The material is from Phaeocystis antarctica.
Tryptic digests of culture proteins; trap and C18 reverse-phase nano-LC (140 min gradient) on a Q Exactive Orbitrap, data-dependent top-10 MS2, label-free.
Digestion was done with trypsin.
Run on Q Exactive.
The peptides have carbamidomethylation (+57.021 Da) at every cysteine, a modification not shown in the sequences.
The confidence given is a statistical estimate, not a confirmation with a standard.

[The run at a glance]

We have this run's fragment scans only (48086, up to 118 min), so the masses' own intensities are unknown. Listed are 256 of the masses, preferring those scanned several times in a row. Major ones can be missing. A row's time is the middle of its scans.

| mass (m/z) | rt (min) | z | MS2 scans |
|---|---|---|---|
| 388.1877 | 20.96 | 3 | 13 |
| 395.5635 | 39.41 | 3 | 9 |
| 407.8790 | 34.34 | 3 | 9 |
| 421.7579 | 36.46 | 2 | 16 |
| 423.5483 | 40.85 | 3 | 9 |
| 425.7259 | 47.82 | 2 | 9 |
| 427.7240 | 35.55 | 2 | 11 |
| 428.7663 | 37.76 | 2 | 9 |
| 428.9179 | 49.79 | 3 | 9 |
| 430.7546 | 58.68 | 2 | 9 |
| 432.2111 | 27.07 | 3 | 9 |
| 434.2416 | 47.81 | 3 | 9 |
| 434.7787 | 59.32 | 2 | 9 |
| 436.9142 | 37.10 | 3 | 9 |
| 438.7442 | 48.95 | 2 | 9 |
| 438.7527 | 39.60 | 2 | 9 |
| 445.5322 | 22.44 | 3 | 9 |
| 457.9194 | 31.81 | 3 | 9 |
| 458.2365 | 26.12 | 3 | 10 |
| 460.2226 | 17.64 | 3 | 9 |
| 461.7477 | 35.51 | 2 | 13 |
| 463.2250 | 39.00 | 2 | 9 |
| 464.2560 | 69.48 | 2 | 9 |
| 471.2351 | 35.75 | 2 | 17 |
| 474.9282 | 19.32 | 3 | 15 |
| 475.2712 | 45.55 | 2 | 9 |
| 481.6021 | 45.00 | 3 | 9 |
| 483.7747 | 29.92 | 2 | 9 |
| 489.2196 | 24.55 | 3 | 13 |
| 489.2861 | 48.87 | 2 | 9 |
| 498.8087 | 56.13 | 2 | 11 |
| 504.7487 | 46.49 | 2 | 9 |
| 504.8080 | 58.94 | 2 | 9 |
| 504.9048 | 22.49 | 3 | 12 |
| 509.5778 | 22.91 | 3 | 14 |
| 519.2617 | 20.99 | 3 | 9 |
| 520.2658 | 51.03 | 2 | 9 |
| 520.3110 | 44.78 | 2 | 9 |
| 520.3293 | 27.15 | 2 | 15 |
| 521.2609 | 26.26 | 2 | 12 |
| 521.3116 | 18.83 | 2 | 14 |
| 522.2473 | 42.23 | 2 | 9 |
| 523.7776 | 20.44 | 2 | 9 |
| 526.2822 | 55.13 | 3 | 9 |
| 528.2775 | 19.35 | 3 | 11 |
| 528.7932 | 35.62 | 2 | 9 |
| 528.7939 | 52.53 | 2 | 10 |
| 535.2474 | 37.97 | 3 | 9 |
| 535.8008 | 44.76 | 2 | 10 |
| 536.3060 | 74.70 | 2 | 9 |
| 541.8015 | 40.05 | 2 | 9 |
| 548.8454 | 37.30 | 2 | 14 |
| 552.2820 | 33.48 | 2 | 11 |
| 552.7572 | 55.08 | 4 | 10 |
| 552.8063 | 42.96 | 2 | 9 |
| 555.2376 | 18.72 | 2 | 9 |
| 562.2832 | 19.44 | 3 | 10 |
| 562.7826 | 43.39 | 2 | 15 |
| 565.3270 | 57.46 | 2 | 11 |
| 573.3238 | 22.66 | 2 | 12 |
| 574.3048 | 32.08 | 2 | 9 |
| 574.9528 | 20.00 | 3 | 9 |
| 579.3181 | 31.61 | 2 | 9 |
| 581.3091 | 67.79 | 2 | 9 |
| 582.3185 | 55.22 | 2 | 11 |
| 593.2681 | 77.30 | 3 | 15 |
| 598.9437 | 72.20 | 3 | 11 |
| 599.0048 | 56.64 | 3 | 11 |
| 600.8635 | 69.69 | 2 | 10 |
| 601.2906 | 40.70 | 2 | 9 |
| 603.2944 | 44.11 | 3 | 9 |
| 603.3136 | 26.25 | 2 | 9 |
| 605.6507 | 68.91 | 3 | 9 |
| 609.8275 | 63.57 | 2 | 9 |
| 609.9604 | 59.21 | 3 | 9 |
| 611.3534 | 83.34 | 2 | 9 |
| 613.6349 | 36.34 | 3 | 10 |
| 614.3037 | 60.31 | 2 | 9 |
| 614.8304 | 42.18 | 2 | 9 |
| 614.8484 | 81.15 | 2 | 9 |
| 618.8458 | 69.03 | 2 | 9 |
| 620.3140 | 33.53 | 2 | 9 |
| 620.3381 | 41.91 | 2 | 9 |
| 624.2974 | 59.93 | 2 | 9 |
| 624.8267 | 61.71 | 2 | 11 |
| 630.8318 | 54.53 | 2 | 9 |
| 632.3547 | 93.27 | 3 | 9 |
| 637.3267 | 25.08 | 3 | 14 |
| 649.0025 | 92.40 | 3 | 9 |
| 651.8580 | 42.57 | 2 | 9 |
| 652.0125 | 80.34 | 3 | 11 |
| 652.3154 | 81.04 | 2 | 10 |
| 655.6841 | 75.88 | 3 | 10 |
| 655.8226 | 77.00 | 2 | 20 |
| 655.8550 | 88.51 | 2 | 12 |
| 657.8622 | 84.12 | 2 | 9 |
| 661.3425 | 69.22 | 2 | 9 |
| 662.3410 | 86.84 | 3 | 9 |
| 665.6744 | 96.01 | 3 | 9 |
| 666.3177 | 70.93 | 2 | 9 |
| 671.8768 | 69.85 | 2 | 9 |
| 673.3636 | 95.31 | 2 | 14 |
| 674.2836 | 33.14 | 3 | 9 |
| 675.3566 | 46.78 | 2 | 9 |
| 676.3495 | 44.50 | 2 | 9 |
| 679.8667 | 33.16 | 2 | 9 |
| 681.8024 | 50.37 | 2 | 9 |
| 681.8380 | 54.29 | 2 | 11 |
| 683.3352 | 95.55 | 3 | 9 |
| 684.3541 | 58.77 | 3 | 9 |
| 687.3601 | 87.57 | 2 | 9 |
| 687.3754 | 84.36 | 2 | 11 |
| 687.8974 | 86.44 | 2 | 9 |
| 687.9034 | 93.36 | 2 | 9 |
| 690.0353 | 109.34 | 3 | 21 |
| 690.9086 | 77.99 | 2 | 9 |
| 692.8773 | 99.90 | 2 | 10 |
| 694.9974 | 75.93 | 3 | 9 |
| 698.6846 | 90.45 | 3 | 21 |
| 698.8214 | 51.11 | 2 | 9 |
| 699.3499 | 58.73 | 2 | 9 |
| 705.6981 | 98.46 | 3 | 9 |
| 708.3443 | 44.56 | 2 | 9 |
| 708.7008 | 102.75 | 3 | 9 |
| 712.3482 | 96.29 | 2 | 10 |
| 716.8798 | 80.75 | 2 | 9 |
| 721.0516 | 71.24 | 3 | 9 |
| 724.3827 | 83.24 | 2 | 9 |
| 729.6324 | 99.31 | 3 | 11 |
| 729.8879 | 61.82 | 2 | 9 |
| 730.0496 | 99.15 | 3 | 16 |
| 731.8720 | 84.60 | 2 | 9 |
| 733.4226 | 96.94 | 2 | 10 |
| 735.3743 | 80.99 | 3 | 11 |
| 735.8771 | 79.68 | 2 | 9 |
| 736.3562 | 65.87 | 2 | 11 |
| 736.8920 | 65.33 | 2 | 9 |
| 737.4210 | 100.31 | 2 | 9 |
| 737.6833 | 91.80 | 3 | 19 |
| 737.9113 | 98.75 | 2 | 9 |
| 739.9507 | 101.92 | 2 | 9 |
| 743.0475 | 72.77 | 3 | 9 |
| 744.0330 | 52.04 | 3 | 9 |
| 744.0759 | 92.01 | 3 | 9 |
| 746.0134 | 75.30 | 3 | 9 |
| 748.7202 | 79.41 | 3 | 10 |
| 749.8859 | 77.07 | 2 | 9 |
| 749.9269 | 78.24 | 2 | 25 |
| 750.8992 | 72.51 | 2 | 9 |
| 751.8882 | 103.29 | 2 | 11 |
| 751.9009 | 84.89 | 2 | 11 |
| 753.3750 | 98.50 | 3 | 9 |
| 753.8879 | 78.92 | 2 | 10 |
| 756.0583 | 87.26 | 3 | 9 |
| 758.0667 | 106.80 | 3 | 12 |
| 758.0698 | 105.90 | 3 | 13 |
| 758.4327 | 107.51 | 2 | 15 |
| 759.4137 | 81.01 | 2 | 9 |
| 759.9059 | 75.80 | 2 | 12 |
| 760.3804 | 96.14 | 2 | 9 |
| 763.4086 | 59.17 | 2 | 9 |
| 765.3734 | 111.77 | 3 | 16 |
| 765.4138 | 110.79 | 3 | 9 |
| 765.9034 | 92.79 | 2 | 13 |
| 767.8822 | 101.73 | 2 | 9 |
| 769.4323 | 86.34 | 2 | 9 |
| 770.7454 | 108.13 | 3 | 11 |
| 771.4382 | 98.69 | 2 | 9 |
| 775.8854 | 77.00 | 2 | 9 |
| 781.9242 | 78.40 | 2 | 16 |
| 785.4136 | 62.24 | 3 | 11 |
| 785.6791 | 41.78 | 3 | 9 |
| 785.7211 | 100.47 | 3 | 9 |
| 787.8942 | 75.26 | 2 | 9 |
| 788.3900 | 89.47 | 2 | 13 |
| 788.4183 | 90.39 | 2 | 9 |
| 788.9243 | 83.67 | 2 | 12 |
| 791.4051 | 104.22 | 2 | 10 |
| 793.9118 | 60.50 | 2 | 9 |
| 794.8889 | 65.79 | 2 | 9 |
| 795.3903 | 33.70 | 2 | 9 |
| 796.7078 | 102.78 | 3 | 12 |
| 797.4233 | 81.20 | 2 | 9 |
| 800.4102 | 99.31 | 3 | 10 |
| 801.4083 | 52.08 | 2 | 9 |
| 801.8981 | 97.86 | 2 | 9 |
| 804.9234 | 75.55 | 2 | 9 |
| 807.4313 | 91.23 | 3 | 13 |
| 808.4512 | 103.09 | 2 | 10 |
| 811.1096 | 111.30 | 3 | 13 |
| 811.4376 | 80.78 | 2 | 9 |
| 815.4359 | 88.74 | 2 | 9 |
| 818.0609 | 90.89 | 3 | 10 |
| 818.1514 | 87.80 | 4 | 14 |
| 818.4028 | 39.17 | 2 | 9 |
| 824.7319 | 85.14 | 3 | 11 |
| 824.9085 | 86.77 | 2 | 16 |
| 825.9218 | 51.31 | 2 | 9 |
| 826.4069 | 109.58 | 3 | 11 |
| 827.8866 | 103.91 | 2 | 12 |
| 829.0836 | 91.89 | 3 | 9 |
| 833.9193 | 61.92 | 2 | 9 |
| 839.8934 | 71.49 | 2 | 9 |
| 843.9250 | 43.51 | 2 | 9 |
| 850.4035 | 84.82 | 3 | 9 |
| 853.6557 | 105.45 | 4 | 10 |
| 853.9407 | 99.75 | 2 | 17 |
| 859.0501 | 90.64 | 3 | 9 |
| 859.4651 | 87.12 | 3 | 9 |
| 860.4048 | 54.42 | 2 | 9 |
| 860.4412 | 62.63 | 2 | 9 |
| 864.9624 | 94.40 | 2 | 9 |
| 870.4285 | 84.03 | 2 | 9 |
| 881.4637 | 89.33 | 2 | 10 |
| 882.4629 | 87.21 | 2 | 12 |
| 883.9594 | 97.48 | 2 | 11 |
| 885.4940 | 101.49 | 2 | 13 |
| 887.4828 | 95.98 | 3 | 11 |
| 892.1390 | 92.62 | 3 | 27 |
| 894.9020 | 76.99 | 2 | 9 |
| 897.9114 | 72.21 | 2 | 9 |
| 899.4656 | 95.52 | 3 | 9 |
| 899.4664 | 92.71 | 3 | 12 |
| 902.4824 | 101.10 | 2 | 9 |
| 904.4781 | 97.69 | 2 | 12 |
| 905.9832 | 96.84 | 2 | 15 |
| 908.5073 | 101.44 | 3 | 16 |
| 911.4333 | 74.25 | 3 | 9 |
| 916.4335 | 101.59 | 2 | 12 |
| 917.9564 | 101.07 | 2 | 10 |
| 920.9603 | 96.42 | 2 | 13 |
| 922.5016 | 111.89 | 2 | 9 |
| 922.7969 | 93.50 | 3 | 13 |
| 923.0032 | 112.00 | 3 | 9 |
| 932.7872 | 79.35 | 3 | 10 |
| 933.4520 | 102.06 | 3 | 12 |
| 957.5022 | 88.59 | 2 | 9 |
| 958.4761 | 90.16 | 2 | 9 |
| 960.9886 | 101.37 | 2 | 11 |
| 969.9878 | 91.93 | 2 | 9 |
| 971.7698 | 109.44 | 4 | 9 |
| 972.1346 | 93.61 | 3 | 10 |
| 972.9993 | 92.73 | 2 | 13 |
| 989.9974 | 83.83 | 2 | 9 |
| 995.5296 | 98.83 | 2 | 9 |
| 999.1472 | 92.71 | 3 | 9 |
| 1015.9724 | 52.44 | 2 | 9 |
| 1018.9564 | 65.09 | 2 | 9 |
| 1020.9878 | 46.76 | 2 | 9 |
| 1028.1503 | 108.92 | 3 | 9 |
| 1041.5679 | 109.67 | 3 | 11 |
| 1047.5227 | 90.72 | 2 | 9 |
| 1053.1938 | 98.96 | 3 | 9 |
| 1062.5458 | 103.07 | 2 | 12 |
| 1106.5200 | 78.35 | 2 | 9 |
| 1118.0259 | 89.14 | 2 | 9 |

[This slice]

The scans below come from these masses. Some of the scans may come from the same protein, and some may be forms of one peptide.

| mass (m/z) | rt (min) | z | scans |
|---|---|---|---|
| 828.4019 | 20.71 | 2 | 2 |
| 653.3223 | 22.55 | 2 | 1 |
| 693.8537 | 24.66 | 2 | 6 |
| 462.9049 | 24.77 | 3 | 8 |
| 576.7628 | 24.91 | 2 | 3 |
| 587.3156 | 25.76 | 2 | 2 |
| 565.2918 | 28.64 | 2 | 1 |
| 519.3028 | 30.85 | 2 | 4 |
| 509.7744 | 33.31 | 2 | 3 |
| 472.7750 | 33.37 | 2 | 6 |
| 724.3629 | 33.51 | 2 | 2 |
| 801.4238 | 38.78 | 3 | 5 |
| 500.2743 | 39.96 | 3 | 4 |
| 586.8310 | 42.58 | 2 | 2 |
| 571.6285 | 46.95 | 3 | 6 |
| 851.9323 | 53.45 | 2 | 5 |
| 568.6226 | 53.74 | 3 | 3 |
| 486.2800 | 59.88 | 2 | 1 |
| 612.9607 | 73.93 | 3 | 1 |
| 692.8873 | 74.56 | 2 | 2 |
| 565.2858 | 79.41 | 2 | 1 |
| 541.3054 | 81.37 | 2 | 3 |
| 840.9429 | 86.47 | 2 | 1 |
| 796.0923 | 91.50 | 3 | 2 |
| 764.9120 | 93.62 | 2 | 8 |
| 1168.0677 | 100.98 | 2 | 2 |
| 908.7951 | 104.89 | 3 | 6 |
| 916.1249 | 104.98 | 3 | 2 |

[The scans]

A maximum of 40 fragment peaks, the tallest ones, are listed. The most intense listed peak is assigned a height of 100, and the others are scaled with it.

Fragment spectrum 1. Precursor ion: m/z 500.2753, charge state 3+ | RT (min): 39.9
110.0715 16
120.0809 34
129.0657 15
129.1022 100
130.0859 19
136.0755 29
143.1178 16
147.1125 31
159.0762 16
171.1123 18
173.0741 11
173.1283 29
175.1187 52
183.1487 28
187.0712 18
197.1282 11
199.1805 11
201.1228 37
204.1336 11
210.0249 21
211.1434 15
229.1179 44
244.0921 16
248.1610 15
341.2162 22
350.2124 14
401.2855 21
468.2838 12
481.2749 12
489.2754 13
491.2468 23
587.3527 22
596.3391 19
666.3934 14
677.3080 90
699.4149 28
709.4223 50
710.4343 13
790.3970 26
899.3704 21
Interpretation: AGLKEPLIGEDQTK (prob. 0.99)
From: Major facilitator superfamily (MFS) profile domain-containing protein (PANT1444_LOCUS10284, A0A7S0EQ20)
Annotation: {"147.1125": "y1", "248.1610": "y2", "491.2468": "y4", "677.3080": "y6", "790.3970": "y7", "129.0657": "b2", "596.3391": "b6", "709.4223": "b7", "129.1022": "y1-H2O", "130.0859": "y1-NH3", "481.2749": "b5-H2O", "468.2838": "LKEP internal"}

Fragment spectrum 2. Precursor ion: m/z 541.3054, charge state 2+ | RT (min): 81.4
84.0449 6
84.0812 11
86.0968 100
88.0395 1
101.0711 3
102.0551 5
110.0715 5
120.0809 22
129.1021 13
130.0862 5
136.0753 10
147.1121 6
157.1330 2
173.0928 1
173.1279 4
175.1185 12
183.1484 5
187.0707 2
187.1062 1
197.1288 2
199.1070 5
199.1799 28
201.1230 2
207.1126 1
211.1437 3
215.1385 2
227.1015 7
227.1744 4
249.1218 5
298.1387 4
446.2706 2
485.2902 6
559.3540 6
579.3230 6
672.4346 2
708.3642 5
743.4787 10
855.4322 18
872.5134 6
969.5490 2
Interpretation: LIFEQYLR (prob. 0.95)
From: Uncharacterized protein (PANT1444_LOCUS19509, A0A7S0I1X1)
Annotation: {"175.1185": "y1", "579.3230": "y4", "708.3642": "y5", "855.4322": "y6", "227.1744": "b2", "199.1799": "a2", "84.0449": "E-H2O immonium", "86.0968": "L/I immonium", "101.0711": "Q immonium", "102.0551": "E immonium", "120.0809": "F immonium", "136.0753": "Y immonium"}

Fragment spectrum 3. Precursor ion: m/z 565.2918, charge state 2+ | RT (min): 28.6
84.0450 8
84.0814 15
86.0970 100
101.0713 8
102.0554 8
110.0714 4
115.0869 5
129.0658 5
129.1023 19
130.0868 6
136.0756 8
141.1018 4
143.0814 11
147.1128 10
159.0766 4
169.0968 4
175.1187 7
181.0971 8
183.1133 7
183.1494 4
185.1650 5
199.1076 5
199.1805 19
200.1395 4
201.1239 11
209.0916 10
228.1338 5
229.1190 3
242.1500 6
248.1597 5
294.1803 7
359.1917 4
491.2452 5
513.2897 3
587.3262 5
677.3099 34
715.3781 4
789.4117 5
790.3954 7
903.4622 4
Compared with scan 1, the neutral mass is about 369.24 Da lighter. Shared peaks include scan 1's y1, y2, y4, y6 and y7.
Interpretation: EPLIGEDQTK (prob. 0.99)
From: Major facilitator superfamily (MFS) profile domain-containing protein (PANT1444_LOCUS10284, A0A7S0EQ20)
Annotation: {"147.1128": "y1", "248.1597": "y2", "491.2452": "y4", "677.3099": "y6", "790.3954": "y7", "129.1023": "y1-H2O", "130.0868": "y1-NH3", "359.1917": "y3-NH3", "209.0916": "b2-H2O", "102.0554": "a1", "199.1076": "a2", "84.0450": "E-H2O immonium", "84.0814": "K-NH3 immonium", "86.0970": "L/I immonium", "101.0713": "Q immonium"}

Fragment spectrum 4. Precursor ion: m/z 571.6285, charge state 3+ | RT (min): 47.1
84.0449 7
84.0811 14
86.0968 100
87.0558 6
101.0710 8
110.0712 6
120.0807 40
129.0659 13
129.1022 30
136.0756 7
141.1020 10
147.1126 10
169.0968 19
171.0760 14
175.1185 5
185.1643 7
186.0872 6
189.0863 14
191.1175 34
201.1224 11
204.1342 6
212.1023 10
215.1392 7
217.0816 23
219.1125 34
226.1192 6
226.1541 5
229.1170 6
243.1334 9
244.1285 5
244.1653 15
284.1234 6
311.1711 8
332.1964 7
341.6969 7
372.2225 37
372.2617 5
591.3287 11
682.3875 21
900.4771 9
Interpretation: TDLSDPALNADLDKPK (prob. 0.90)
From: Translocon-associated protein subunit alpha (PANT1444_LOCUS7223, A0A7S0EDI2)
Annotation: {"147.1126": "y1", "244.1653": "y2", "372.2617": "y3", "900.4771": "y8", "591.3287": "y11^2", "217.0816": "b2", "129.1022": "y1-H2O", "226.1541": "y2-H2O", "189.0863": "a2", "284.1234": "DPA internal", "84.0811": "K-NH3 immonium", "86.0968": "L/I immonium", "87.0558": "N immonium"}

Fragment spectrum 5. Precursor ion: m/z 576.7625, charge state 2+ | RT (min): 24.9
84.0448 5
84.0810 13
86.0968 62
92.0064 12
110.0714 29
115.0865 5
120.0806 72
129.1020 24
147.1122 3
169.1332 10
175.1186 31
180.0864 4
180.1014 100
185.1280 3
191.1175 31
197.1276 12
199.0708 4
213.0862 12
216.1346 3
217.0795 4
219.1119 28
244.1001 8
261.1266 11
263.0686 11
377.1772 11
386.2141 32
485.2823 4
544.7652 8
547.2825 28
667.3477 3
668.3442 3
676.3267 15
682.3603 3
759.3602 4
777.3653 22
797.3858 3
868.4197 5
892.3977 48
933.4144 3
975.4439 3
Interpretation: LM[Oxidation]DTEGLSDR (prob. 0.99)
From: Sugar phosphate transporter domain-containing protein (PANT1444_LOCUS14449, A0A7S0HSB8)
Annotation: {"175.1186": "y1", "377.1772": "y3", "547.2825": "y5", "676.3267": "y6", "777.3653": "y7", "892.3977": "y8", "261.1266": "b2", "759.3602": "y7-H2O", "197.1276": "b2-CH4SO", "544.7652": "p-CH4SO^2", "84.0448": "E-H2O immonium", "86.0968": "L/I immonium"}

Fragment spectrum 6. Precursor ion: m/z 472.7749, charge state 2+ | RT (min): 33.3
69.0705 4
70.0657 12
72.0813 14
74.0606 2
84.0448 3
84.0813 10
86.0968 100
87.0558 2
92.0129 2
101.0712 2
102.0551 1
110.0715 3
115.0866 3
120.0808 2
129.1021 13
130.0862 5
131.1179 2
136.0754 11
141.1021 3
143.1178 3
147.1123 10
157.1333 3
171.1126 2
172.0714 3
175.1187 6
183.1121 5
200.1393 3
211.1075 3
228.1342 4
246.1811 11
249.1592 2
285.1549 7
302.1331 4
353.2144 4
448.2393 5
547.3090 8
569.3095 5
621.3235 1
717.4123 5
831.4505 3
Interpretation: INGIVSDVK (prob. 0.99)
From: Translocon-associated protein subunit alpha (PANT1444_LOCUS7223, A0A7S0EDI2)
Annotation: {"147.1123": "y1", "246.1811": "y2", "448.2393": "y4", "547.3090": "y5", "717.4123": "y7", "831.4505": "y8", "228.1342": "b2", "285.1549": "b3", "129.1021": "y1-H2O", "130.0862": "y1-NH3", "211.1075": "b2-NH3", "200.1393": "a2", "143.1178": "GI-CO internal", "171.1126": "GI internal", "172.0714": "NG internal", "302.1331": "VSD internal", "72.0813": "V immonium", "84.0813": "K-NH3 immonium", "86.0968": "L/I immonium", "87.0558": "N immonium"}

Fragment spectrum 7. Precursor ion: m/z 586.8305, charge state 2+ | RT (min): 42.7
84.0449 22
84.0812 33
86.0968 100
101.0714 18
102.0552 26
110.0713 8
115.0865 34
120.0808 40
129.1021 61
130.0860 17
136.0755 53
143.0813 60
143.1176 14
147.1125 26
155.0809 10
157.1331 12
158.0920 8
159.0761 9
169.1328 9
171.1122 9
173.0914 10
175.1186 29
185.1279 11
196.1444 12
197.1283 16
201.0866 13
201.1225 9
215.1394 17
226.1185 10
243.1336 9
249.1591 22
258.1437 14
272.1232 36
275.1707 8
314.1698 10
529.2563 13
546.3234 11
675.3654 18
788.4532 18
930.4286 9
Interpretation: AAEILEATVQK (prob. 0.99)
From: Uncharacterized protein (PANT1444_LOCUS19509, A0A7S0I1X1)
Annotation: {"147.1125": "y1", "275.1707": "y2", "546.3234": "y5", "675.3654": "y6", "788.4532": "y7", "143.0813": "b2", "272.1232": "b3", "129.1021": "y1-H2O", "130.0860": "y1-NH3", "258.1437": "y2-NH3", "115.0865": "a2", "314.1698": "AEI internal", "84.0449": "E-H2O immonium", "84.0812": "K-NH3 immonium", "86.0968": "L/I immonium", "101.0714": "Q immonium", "102.0552": "E immonium"}

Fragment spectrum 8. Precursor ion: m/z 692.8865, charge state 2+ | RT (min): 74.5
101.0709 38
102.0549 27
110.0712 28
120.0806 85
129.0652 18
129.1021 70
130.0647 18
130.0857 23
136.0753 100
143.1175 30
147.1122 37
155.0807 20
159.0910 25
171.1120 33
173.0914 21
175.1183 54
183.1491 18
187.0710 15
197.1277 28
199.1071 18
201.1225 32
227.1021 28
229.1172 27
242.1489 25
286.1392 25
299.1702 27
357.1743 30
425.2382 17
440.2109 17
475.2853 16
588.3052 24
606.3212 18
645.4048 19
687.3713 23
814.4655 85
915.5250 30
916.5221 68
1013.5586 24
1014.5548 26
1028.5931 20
Interpretation: AGLDLTPELTGAVK (prob. 0.99)
From: Glutaredoxin domain-containing protein (PANT1444_LOCUS10920, A0A7S0EPP9)
Annotation: {"147.1122": "y1", "475.2853": "y5", "814.4655": "y8", "1028.5931": "y10", "129.0652": "b2", "242.1489": "b3", "357.1743": "b4", "129.1021": "y1-H2O", "130.0857": "y1-NH3", "101.0709": "a2", "286.1392": "GLD internal", "102.0549": "E immonium"}

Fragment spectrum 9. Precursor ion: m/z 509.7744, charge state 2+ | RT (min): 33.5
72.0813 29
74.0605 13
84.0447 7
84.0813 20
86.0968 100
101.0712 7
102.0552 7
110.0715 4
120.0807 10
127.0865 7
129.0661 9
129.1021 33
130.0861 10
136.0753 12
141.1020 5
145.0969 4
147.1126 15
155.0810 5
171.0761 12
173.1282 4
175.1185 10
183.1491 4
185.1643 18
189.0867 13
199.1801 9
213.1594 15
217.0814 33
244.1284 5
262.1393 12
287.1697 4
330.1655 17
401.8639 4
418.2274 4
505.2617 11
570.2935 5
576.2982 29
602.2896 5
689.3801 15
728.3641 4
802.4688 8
Interpretation: TDLIASGVDK (prob. 0.99)
From: Major facilitator superfamily (MFS) profile domain-containing protein (PANT1444_LOCUS10284, A0A7S0EQ20)
Annotation: {"147.1126": "y1", "262.1393": "y2", "418.2274": "y4", "505.2617": "y5", "576.2982": "y6", "689.3801": "y7", "802.4688": "y8", "217.0814": "b2", "330.1655": "b3", "129.1021": "y1-H2O", "130.0861": "y1-NH3", "244.1284": "y2-H2O", "74.0605": "a1", "189.0867": "a2", "72.0813": "V immonium", "84.0813": "K-NH3 immonium", "86.0968": "L/I immonium"}

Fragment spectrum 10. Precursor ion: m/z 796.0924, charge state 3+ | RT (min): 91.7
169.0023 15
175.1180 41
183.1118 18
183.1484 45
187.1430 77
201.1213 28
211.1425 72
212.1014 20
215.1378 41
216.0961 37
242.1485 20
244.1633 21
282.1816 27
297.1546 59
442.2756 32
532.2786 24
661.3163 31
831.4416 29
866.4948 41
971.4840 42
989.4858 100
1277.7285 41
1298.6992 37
Interpretation: QSVPLLYSEAPLVGTGLEGQTAR (prob. 0.90)
From: DNA-directed RNA polymerase subunit beta (rpoB, G9FID2)
Annotation: {"175.1180": "y1", "532.2786": "y5", "661.3163": "y6", "831.4416": "y8", "989.4858": "y10", "216.0961": "b2", "1298.6992": "b12", "971.4840": "y10-H2O", "297.1546": "b3-H2O", "183.1484": "PL-CO internal", "211.1425": "PL internal"}

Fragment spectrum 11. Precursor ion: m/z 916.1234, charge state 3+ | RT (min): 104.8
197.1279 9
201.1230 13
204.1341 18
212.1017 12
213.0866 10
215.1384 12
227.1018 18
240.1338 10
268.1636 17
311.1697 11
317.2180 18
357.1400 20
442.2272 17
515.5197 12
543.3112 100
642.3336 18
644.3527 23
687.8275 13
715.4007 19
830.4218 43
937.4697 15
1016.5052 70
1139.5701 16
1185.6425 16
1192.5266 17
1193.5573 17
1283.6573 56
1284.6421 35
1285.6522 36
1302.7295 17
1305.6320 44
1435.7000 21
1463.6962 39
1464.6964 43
Interpretation: SPDGIANLVSTDLSAPAVWDATPEIGK with a sodium ion in place of a proton (+21.982 Da) (unlocalised) (prob. 0.40)
From: Uncharacterized protein (PANT1444_LOCUS3171, A0A7S0E451), if the peptide is right
Annotation: {"204.1341": "y2", "317.2180": "y3", "543.3112": "y5", "644.3527": "y6", "715.4007": "y7", "830.4218": "y8", "1016.5052": "y9", "1283.6573": "y12", "642.3336": "y12^2", "357.1400": "b4", "1192.5266": "b12", "1305.6320": "b13", "1463.6962": "b15", "937.4697": "b10-NH3", "1435.7000": "a15", "201.1230": "LS internal", "213.0866": "PD internal", "227.1018": "PE internal", "240.1338": "APA internal", "268.1636": "PAV internal", "1464.6964": "b15 13C"}

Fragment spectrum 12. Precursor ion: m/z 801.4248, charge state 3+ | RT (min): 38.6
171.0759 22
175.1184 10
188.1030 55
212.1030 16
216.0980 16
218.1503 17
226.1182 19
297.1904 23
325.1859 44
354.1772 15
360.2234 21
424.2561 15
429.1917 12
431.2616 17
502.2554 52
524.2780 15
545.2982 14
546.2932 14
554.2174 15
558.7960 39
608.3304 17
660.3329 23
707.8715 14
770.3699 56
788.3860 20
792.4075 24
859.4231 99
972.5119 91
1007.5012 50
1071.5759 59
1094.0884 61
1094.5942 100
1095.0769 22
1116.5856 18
Interpretation: NTPQQRPGQPGGIVLAQNDAAAAK (prob. 0.90)
From: Uncharacterized protein (PANT1444_LOCUS11823, A0A7S0EQE2)
Annotation: {"218.1503": "y2", "360.2234": "y4", "431.2616": "y5", "546.2932": "y6", "660.3329": "y7", "788.3860": "y8", "859.4231": "y9", "972.5119": "y10", "1071.5759": "y11", "1094.0884": "y22^2", "216.0980": "b2", "1007.5012": "b9", "770.3699": "y8-H2O", "354.1772": "b6-H2O^2", "188.1030": "a2", "212.1030": "PGG internal", "226.1182": "PQ internal", "325.1859": "PGGI internal", "424.2561": "PGGIV internal", "1094.5942": "y22^2 13C"}

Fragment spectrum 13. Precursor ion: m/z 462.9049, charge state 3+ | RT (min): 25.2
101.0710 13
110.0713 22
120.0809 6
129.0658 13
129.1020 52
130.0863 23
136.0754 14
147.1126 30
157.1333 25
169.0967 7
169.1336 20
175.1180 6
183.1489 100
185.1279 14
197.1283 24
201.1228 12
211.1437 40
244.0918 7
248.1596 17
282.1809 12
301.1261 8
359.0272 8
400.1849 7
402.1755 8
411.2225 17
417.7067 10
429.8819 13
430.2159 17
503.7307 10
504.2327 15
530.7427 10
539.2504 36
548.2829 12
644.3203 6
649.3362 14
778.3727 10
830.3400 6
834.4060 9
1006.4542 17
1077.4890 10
Interpretation: VPLAGDGQTHYTK (prob. 0.99)
From: Uncharacterized protein (PANT1444_LOCUS3171, A0A7S0E451)
Annotation: {"147.1126": "y1", "248.1596": "y2", "411.2225": "y3", "548.2829": "y4", "649.3362": "y5", "834.4060": "y7", "417.7067": "y7^2", "1006.4542": "y9", "503.7307": "y9^2", "1077.4890": "y10", "539.2504": "y10^2", "644.3203": "y12^2", "429.8819": "y12^3", "197.1283": "b2", "129.1020": "y1-H2O", "130.0863": "y1-NH3", "530.7427": "y10-NH3^2", "169.1336": "a2", "129.0658": "AG internal", "157.1333": "LA-CO internal", "183.1489": "PL-CO internal", "185.1279": "LA internal", "211.1437": "PL internal", "244.0918": "AGD internal", "282.1809": "PLA internal", "301.1261": "HY internal", "402.1755": "THY internal", "101.0710": "Q immonium", "110.0713": "H immonium", "136.0754": "Y immonium", "430.2159": "y12^3 13C"}

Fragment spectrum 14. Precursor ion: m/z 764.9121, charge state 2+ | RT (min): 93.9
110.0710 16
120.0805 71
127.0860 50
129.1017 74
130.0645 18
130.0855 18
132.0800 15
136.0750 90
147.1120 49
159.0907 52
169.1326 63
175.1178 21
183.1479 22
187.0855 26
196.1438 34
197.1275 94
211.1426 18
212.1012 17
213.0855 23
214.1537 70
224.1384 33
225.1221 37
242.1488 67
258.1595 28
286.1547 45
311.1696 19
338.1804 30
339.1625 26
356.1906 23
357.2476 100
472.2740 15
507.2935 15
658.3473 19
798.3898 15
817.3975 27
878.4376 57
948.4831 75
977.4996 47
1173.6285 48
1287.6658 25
Interpretation: QLNPVVGYWDPLK (prob. 0.99)
From: Uncharacterized protein (PANT1444_LOCUS3171, A0A7S0E451)
Annotation: {"147.1120": "y1", "357.2476": "y3", "472.2740": "y4", "658.3473": "y5", "878.4376": "y7", "977.4996": "y8", "1173.6285": "y10", "1287.6658": "y11", "242.1488": "b2", "356.1906": "b3", "129.1017": "y1-H2O", "130.0855": "y1-NH3", "224.1384": "b2-H2O", "225.1221": "b2-NH3", "338.1804": "b3-H2O", "339.1625": "b3-NH3", "214.1537": "a2", "169.1326": "PV-CO internal", "183.1479": "PL-CO internal", "197.1275": "PV internal", "211.1426": "PL internal", "212.1012": "NP internal", "213.0855": "DP internal", "311.1696": "NPV internal", "136.0750": "Y immonium", "159.0907": "W immonium"}

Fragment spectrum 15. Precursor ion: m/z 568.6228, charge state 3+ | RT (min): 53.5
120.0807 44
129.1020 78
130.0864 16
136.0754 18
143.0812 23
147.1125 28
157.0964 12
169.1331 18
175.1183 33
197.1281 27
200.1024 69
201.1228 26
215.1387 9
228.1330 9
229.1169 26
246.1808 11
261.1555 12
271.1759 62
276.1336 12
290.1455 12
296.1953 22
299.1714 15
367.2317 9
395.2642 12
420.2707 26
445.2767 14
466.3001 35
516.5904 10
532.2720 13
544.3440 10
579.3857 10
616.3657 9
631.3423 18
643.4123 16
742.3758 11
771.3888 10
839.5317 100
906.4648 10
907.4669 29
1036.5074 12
Interpretation: APGAPAGGGGSIGFM[Oxidation]QALK at M+1 (prob. 0.45); AP[Oxidation]GAPAGGGGSIGFMQALK at M+1 (prob. 0.15); VAQSDATVMVLGPSGSGK (prob. 0.05)
From: Major facilitator superfamily (MFS) profile domain-containing protein (PANT1444_LOCUS10284, A0A7S0EQ20), if the peptide is right
Annotation under the best match: {"147.1125": "y1", "129.1020": "y1-H2O", "130.0864": "y1-NH3", "906.4648": "y8-NH3", "120.0807": "F immonium", "907.4669": "y8-NH3 13C"}

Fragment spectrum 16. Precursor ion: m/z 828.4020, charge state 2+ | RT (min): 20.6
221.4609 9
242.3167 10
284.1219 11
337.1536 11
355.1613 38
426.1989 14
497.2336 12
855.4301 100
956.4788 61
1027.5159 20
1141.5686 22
Interpretation: EATAAANATPQPAASER (prob. 0.90)
From: Aurora kinase (PANT1444_LOCUS4133, A0A7S0E5H7)
Annotation: {"855.4301": "y8", "956.4788": "y9", "1027.5159": "y10", "1141.5686": "y11", "284.1219": "b3-H2O", "355.1613": "b4-H2O", "426.1989": "b5-H2O", "497.2336": "b6-H2O"}

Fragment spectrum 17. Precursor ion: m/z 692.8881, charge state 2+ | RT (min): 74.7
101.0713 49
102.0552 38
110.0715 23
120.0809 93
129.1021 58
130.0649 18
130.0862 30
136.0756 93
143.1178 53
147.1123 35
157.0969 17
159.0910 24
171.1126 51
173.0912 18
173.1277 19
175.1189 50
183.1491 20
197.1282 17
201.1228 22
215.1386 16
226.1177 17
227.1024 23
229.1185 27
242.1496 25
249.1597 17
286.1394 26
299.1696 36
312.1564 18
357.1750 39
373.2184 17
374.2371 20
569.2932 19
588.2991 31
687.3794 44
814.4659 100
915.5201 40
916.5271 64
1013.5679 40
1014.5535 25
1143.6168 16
Same precursor as scan 8 and at about the same time. Shared peaks include scan 8's b3, b4, y1 and y8.
Interpretation: AGLDLTPELTGAVK (prob. 0.90)
From: Glutaredoxin domain-containing protein (PANT1444_LOCUS10920, A0A7S0EPP9)
Annotation: {"147.1123": "y1", "374.2371": "y4", "814.4659": "y8", "915.5201": "y9", "1143.6168": "y11", "242.1496": "b3", "357.1750": "b4", "129.1021": "y1-H2O", "130.0862": "y1-NH3", "101.0713": "a2", "286.1394": "GLD internal", "569.2932": "PELTGA internal", "102.0552": "E immonium"}

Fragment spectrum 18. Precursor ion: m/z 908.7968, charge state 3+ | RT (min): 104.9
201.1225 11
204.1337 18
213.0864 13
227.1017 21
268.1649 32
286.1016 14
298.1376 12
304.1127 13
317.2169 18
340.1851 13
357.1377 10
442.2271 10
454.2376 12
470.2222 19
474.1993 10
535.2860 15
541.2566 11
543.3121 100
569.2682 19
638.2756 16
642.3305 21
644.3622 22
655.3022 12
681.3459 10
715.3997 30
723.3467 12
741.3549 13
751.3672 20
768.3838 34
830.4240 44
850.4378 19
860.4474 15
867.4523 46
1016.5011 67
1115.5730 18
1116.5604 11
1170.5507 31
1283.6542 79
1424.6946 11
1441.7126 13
Interpretation: SPDGIANLVSTDLSAPAVWDATPEIGK (prob. 0.99)
From: Uncharacterized protein (PANT1444_LOCUS3171, A0A7S0E451)
Annotation: {"204.1337": "y2", "317.2169": "y3", "543.3121": "y5", "644.3622": "y6", "715.3997": "y7", "830.4240": "y8", "1016.5011": "y9", "1115.5730": "y10", "642.3305": "y12^2", "357.1377": "b4", "470.2222": "b5", "541.2566": "b6", "655.3022": "b7", "768.3838": "b8", "867.4523": "b9", "1170.5507": "b12", "1283.6542": "b13", "1441.7126": "b15", "638.2756": "b7-NH3", "751.3672": "b8-NH3", "850.4378": "b9-NH3", "1424.6946": "b15-NH3", "442.2271": "a5", "201.1225": "LS internal", "213.0864": "PD internal", "227.1017": "PE internal", "268.1649": "PAV internal", "286.1016": "STD-H2O internal", "304.1127": "STD internal", "340.1851": "PEI internal", "474.1993": "WDAT internal", "569.2682": "PAVWD internal"}

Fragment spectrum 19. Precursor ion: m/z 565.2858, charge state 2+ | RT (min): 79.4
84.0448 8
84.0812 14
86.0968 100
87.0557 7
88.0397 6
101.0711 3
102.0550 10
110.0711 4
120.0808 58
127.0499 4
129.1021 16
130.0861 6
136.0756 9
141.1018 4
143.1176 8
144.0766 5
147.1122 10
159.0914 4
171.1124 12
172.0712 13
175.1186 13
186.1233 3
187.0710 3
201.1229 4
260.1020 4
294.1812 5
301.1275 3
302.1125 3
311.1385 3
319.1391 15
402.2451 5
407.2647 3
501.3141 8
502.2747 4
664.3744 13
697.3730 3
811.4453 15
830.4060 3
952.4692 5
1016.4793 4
Interpretation: LGEFM[Oxidation]ELFK (prob. 0.99)
From: Sugar phosphate transporter domain-containing protein (PANT1444_LOCUS14449, A0A7S0HSB8)
Annotation: {"147.1122": "y1", "294.1812": "y2", "407.2647": "y3", "830.4060": "y6", "1016.4793": "y8", "171.1124": "b2", "129.1021": "y1-H2O", "130.0861": "y1-NH3", "952.4692": "y8-CH4SO", "143.1176": "a2", "187.0710": "GE internal", "84.0448": "E-H2O immonium", "84.0812": "K-NH3 immonium", "86.0968": "L/I immonium", "102.0550": "E immonium", "120.0808": "F immonium"}
Looks chimeric with: NGFFYVLNR, charge 2, m/z 565.29; its peaks: b2 172.0712, y1 175.1186, b3 319.1391, y3 402.2451, y4 501.3141, y5 664.3744, y6 811.4453

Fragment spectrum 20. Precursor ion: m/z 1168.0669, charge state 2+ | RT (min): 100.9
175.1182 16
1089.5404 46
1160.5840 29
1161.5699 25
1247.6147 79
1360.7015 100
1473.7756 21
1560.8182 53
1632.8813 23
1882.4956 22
Interpretation: SEGETEAASILSASESEAQGLLR (prob. 0.90)
From: Uncharacterized protein (PANT1444_LOCUS7930, A0A7S0EG51)
Annotation: {"175.1182": "y1", "1089.5404": "y10", "1160.5840": "y11", "1247.6147": "y12", "1360.7015": "y13", "1473.7756": "y14", "1560.8182": "y15"}

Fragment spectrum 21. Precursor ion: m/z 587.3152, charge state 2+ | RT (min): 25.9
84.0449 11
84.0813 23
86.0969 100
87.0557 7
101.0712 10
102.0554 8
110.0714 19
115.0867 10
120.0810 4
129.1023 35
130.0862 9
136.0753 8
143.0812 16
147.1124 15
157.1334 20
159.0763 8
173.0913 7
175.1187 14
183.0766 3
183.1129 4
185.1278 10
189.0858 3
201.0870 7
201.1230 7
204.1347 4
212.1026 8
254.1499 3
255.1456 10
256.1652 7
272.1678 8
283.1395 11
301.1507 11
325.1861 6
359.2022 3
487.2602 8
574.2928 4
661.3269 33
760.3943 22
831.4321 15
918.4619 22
Interpretation: AAISAVSSGASPR (prob. 0.99)
From: histidine kinase (PANT1444_LOCUS18853, A0A7S0I051)
Annotation: {"175.1187": "y1", "272.1678": "y2", "359.2022": "y3", "487.2602": "y5", "574.2928": "y6", "661.3269": "y7", "760.3943": "y8", "831.4321": "y9", "918.4619": "y10", "143.0812": "b2", "256.1652": "b3", "255.1456": "y2-NH3", "325.1861": "b4-H2O", "115.0867": "a2", "157.1334": "AI-CO internal", "159.0763": "SA internal", "183.1129": "IS-H2O internal", "185.1278": "AI internal", "201.1230": "IS internal", "86.0969": "L/I immonium"}

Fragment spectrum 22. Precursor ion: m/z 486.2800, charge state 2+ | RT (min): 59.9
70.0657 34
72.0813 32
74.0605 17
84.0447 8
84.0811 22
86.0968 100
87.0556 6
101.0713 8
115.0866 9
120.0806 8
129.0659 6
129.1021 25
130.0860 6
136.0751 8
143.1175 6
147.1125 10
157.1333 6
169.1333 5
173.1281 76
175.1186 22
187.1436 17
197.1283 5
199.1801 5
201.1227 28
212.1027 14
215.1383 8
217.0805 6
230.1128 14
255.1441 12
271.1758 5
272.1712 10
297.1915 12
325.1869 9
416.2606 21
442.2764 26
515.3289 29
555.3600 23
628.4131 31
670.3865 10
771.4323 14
Interpretation: SLTDLGLPR (prob. 0.99)
From: Uncharacterized protein (PANT1444_LOCUS19509, A0A7S0I1X1)
Annotation: {"175.1186": "y1", "272.1712": "y2", "442.2764": "y4", "555.3600": "y5", "670.3865": "y6", "771.4323": "y7", "201.1227": "b2", "255.1441": "y2-NH3", "173.1281": "a2", "187.1436": "LT-CO internal", "197.1283": "LT-H2O internal", "215.1383": "LT internal", "217.0805": "TD internal", "70.0657": "P immonium", "74.0605": "T immonium", "86.0968": "L/I immonium"}
Looks chimeric with: GATILVGALR, charge 2, m/z 485.81; its peaks: b2 129.0659, b3 230.1128, y4 416.2606, y5 515.3289, y6 628.4131

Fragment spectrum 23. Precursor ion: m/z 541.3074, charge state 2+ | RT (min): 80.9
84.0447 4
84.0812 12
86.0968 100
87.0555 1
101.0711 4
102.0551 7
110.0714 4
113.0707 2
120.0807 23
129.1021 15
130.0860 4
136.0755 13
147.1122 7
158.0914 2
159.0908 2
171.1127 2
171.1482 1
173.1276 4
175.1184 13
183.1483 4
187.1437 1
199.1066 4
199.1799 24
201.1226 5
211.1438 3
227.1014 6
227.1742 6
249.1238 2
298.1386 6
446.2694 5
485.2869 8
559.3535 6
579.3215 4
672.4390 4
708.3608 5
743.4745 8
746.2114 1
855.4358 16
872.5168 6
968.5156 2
Same precursor as scan 2 and at about the same time. Shared peaks include that scan's b2, y1, y4, y5 and y6.
Interpretation: LIFEQYLR (prob. 0.99)
From: Uncharacterized protein (PANT1444_LOCUS19509, A0A7S0I1X1)
Annotation: {"175.1184": "y1", "579.3215": "y4", "708.3608": "y5", "855.4358": "y6", "968.5156": "y7", "227.1742": "b2", "158.0914": "y1-NH3", "199.1799": "a2", "84.0447": "E-H2O immonium", "86.0968": "L/I immonium", "101.0711": "Q immonium", "102.0551": "E immonium", "120.0807": "F immonium", "136.0755": "Y immonium"}

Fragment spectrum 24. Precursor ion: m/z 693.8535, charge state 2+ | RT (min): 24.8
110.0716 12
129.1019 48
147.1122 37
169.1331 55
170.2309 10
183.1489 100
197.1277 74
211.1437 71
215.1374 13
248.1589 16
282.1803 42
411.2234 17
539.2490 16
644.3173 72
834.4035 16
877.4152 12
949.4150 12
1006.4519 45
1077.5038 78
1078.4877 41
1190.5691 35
Same neutral mass as scan 13, in a different charge state and at about the same time. Recurring here: scan 13's y1, y2, y3, y7, y9, y10, y10^2 and y12^2.
Interpretation: VPLAGDGQTHYTK (prob. 0.99)
From: Uncharacterized protein (PANT1444_LOCUS3171, A0A7S0E451)
Annotation: {"147.1122": "y1", "248.1589": "y2", "411.2234": "y3", "834.4035": "y7", "1006.4519": "y9", "1077.5038": "y10", "539.2490": "y10^2", "1190.5691": "y11", "644.3173": "y12^2", "197.1277": "b2", "129.1019": "y1-H2O", "169.1331": "a2", "183.1489": "PL-CO internal", "211.1437": "PL internal", "282.1803": "PLA internal", "110.0716": "H immonium"}

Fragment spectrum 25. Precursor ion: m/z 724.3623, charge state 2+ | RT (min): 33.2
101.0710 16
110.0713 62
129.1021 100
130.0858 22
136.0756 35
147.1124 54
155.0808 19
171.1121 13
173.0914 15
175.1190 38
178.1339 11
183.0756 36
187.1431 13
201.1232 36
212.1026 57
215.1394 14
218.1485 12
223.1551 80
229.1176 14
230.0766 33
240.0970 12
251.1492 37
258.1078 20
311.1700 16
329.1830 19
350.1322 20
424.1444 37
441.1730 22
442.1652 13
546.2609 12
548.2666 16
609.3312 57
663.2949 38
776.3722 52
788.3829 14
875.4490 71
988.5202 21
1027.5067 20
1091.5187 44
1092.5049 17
Interpretation: unknown

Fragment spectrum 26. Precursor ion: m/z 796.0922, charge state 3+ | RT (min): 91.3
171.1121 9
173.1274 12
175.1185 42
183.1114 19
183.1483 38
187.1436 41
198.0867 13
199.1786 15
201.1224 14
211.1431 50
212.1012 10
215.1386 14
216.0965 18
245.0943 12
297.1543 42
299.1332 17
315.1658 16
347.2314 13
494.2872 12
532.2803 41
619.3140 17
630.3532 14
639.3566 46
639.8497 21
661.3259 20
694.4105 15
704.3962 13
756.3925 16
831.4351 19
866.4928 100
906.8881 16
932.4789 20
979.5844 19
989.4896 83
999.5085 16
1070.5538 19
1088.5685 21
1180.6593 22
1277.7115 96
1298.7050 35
Same precursor as scan 10 and at about the same time. The peaks in common include that scan's b2, b12, y1, y5, y6, y8 and y10.
Interpretation: QSVPLLYSEAPLVGTGLEGQTAR (prob. 0.90)
From: DNA-directed RNA polymerase subunit beta (rpoB, G9FID2)
Annotation: {"175.1185": "y1", "532.2803": "y5", "661.3259": "y6", "831.4351": "y8", "932.4789": "y9", "989.4896": "y10", "216.0965": "b2", "315.1658": "b3", "1088.5685": "b10", "1298.7050": "b12", "756.3925": "y7-H2O", "198.0867": "b2-H2O", "297.1543": "b3-H2O", "999.5085": "b9-H2O", "1070.5538": "b10-H2O"}

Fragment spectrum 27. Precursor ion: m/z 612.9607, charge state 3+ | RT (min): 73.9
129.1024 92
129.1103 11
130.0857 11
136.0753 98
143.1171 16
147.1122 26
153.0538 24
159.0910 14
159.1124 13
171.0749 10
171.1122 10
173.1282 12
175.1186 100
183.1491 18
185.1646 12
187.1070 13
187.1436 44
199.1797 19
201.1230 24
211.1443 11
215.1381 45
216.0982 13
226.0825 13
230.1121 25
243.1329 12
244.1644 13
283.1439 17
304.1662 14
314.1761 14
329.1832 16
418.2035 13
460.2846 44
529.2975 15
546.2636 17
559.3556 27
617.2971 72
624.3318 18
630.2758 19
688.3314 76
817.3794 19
Interpretation: QSLLEAFSGSEAAQNER (prob. 0.99)
From: Uncharacterized protein (PANT1444_LOCUS19509, A0A7S0I1X1)
Annotation: {"175.1186": "y1", "304.1662": "y2", "418.2035": "y3", "546.2636": "y4", "617.2971": "y5", "688.3314": "y6", "817.3794": "y7", "216.0982": "b2", "329.1832": "b3", "624.3318": "b6-H2O"}

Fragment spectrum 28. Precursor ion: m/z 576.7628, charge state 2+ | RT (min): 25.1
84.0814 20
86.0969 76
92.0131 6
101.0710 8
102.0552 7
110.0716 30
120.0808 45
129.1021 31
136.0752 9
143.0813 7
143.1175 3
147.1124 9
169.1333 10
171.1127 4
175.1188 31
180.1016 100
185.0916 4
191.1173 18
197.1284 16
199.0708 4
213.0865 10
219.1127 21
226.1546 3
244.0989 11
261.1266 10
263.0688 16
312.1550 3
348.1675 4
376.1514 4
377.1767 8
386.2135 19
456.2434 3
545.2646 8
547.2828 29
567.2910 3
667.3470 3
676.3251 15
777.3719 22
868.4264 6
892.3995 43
Same precursor as scan 5 and at about the same time. The peaks in common include that scan's b2, y1, y3, y5, y6, y7 and y8.
Interpretation: LM[Oxidation]DTEGLSDR (prob. 0.99)
From: Sugar phosphate transporter domain-containing protein (PANT1444_LOCUS14449, A0A7S0HSB8)
Annotation: {"175.1188": "y1", "377.1767": "y3", "547.2828": "y5", "676.3251": "y6", "777.3719": "y7", "892.3995": "y8", "261.1266": "b2", "376.1514": "b3", "197.1284": "b2-CH4SO", "312.1550": "b3-CH4SO", "86.0969": "L/I immonium", "102.0552": "E immonium"}

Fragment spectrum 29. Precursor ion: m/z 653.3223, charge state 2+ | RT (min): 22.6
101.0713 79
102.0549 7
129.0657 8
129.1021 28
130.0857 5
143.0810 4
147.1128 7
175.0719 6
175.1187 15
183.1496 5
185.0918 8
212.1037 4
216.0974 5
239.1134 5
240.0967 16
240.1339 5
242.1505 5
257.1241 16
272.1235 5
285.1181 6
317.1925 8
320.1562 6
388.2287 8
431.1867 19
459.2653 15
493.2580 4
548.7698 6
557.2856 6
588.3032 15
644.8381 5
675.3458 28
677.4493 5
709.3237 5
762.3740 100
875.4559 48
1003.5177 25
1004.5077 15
Interpretation: SSQQLSSEAAAAR (prob. 0.99)
From: Uncharacterized protein (PANT1444_LOCUS7930, A0A7S0EG51)
Annotation: {"175.1187": "y1", "317.1925": "y3", "388.2287": "y4", "459.2653": "y5", "588.3032": "y6", "675.3458": "y7", "762.3740": "y8", "875.4559": "y9", "1003.5177": "y10", "175.0719": "b2", "431.1867": "b4", "493.2580": "y10-H2O^2", "557.2856": "y11-H2O^2", "285.1181": "b3-H2O", "143.0810": "AA internal", "216.0974": "SQ internal", "242.1505": "QL internal", "257.1241": "QQ internal", "272.1235": "EAA internal", "101.0713": "Q immonium", "102.0549": "E immonium"}

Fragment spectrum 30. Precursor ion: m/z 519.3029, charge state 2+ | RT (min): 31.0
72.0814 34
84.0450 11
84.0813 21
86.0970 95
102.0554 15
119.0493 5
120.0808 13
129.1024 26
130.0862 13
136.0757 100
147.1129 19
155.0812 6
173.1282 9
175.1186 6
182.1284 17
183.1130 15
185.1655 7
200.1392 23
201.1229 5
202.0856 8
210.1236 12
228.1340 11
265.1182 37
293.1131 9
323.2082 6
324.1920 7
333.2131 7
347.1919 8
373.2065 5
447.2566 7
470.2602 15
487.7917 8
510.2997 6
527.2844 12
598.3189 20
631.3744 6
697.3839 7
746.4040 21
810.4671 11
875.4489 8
Interpretation: QVLVAGPPEK (prob. 0.99)
From: Translocon-associated protein subunit alpha (PANT1444_LOCUS7223, A0A7S0EDI2)
Annotation: {"147.1129": "y1", "373.2065": "y3", "470.2602": "y4", "527.2844": "y5", "598.3189": "y6", "697.3839": "y7", "810.4671": "y8", "228.1340": "b2", "129.1024": "y1-H2O", "130.0862": "y1-NH3", "210.1236": "b2-H2O", "323.2082": "b3-H2O", "324.1920": "b3-NH3", "200.1392": "a2", "510.2997": "p-H2O^2", "155.0812": "GP internal", "72.0814": "V immonium", "84.0450": "E-H2O immonium", "84.0813": "K-NH3 immonium", "86.0970": "L/I immonium", "102.0554": "E immonium"}

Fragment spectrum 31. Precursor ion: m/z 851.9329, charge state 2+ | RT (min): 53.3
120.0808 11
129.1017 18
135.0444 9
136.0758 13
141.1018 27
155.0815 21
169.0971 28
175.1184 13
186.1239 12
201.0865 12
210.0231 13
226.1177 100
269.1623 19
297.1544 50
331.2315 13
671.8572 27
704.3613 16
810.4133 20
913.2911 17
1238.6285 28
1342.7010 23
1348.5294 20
Interpretation: APGAPAGGGGSIGFM[Oxidation]QALK (prob. 0.90)
From: Major facilitator superfamily (MFS) profile domain-containing protein (PANT1444_LOCUS10284, A0A7S0EQ20)
Annotation: {"331.2315": "y3", "810.4133": "y7", "1238.6285": "y13", "169.0971": "b2", "226.1177": "b3", "297.1544": "b4", "129.1017": "y1-H2O", "1342.7010": "y15-CH4SO", "141.1018": "a2", "155.0815": "PG internal", "120.0808": "F immonium"}

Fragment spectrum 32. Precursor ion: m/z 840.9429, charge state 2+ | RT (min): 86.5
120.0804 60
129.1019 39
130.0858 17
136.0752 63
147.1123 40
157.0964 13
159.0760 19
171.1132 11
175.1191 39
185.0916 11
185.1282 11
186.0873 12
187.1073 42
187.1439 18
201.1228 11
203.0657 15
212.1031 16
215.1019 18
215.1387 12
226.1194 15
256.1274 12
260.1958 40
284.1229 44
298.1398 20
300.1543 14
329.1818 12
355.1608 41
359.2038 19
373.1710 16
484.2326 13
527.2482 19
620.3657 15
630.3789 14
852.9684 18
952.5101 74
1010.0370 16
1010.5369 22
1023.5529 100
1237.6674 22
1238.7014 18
Interpretation: DVSAATLAGQFSSSVIK (prob. 0.99)
From: Uncharacterized protein (PANT1444_LOCUS19509, A0A7S0I1X1)
Annotation: {"147.1123": "y1", "260.1958": "y2", "620.3657": "y6", "952.5101": "y9", "1023.5529": "y10", "1237.6674": "y12", "215.1019": "b2", "373.1710": "b4", "129.1019": "y1-H2O", "130.0858": "y1-NH3", "284.1229": "b3-H2O", "355.1608": "b4-H2O", "527.2482": "b6-H2O", "187.1073": "a2", "159.0760": "SA internal", "185.1282": "LA internal", "186.0873": "GQ internal", "187.1439": "TL-CO internal", "215.1387": "TL internal", "329.1818": "VSAA internal", "120.0804": "F immonium"}

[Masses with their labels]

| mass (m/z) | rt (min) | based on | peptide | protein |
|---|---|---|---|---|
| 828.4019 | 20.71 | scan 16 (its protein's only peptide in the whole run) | EATAAANATPQPAASER | Aurora kinase (A0A7S0E5H7) (rests on one peptide) |
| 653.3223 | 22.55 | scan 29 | SSQQLSSEAAAAR | Uncharacterized protein (A0A7S0EG51) |
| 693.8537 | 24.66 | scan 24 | VPLAGDGQTHYTK | Uncharacterized protein (A0A7S0E451) |
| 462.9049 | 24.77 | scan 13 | VPLAGDGQTHYTK | Uncharacterized protein (A0A7S0E451) |
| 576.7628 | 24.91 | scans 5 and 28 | LM[Oxidation]DTEGLSDR | Sugar phosphate transporter domain-containing protein (A0A7S0HSB8) |
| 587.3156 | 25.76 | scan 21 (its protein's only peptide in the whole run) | AAISAVSSGASPR | histidine kinase (A0A7S0I051) (rests on one peptide) |
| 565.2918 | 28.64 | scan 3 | EPLIGEDQTK | Major facilitator superfamily (MFS) profile domain-containing protein (A0A7S0EQ20) |
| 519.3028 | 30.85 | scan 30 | QVLVAGPPEK | Translocon-associated protein subunit alpha (A0A7S0EDI2) |
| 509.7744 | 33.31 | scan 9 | TDLIASGVDK | Major facilitator superfamily (MFS) profile domain-containing protein (A0A7S0EQ20) |
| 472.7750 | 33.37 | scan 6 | INGIVSDVK | Translocon-associated protein subunit alpha (A0A7S0EDI2) |
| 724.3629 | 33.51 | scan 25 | unlabelled | - |
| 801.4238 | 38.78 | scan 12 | NTPQQRPGQPGGIVLAQNDAAAAK | Uncharacterized protein (A0A7S0EQE2) |
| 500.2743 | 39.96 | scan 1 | AGLKEPLIGEDQTK | Major facilitator superfamily (MFS) profile domain-containing protein (A0A7S0EQ20) |
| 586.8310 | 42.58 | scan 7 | AAEILEATVQK | Uncharacterized protein (A0A7S0I1X1) |
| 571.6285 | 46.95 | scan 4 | TDLSDPALNADLDKPK | Translocon-associated protein subunit alpha (A0A7S0EDI2) |
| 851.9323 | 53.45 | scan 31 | APGAPAGGGGSIGFM[Oxidation]QALK | Major facilitator superfamily (MFS) profile domain-containing protein (A0A7S0EQ20) |
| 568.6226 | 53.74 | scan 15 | APGAPAGGGGSIGFM[Oxidation]QALK at M+1 (only a guess) | Major facilitator superfamily (MFS) profile domain-containing protein (A0A7S0EQ20), if the peptide is right |
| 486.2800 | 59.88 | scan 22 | SLTDLGLPR | Uncharacterized protein (A0A7S0I1X1) |
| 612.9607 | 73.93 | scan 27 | QSLLEAFSGSEAAQNER | Uncharacterized protein (A0A7S0I1X1) |
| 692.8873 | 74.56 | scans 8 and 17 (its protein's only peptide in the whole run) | AGLDLTPELTGAVK | Glutaredoxin domain-containing protein (A0A7S0EPP9) (rests on one peptide) |
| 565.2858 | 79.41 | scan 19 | LGEFM[Oxidation]ELFK | Sugar phosphate transporter domain-containing protein (A0A7S0HSB8) |
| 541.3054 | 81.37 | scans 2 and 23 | LIFEQYLR | Uncharacterized protein (A0A7S0I1X1) |
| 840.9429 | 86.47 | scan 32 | DVSAATLAGQFSSSVIK | Uncharacterized protein (A0A7S0I1X1) |
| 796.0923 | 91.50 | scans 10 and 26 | QSVPLLYSEAPLVGTGLEGQTAR | rpoB |
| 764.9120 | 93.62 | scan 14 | QLNPVVGYWDPLK | Uncharacterized protein (A0A7S0E451) |
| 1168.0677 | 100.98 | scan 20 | SEGETEAASILSASESEAQGLLR | Uncharacterized protein (A0A7S0EG51) |
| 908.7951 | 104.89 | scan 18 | SPDGIANLVSTDLSAPAVWDATPEIGK | Uncharacterized protein (A0A7S0E451) |
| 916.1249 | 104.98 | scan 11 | SPDGIANLVSTDLSAPAVWDATPEIGK with a sodium ion in place of a proton (+21.982 Da); the site is not settled (only a guess) | Uncharacterized protein (A0A7S0E451), if the peptide is right |

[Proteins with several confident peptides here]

- Scans 1, 3, 9 and 31: 4 peptides of Major facilitator superfamily (MFS) profile domain-containing protein (PANT1444_LOCUS10284, A0A7S0EQ20). These scans cover residues 2-15, 47-56 and 225-243 of its 442 residues. Scan 15 may belong here too.
- Scans 2, 7, 22, 23, 27 and 32: 5 peptides of Uncharacterized protein (PANT1444_LOCUS19509, A0A7S0I1X1). These scans cover residues 20-28, 191-207, 212-228, 257-264 and 389-399 of its 462 residues.
- Scans 4, 6 and 30: 3 peptides of Translocon-associated protein subunit alpha (PANT1444_LOCUS7223, A0A7S0EDI2). These scans cover residues 32-47, 94-102 and 167-176 of its 244 residues.
- Scans 5, 19 and 28: 2 peptides of Sugar phosphate transporter domain-containing protein (PANT1444_LOCUS14449, A0A7S0HSB8). These scans cover residues 247-256 and 287-295 of its 375 residues.
- Scans 13, 14, 18 and 24: 3 peptides of Uncharacterized protein (PANT1444_LOCUS3171, A0A7S0E451). These scans cover residues 42-54, 99-125 and 143-155 of its 256 residues. Scan 11 may belong here too.
- Scans 20 and 29: 2 peptides of Uncharacterized protein (PANT1444_LOCUS7930, A0A7S0EG51). These scans cover residues 49-84 of its 160 residues.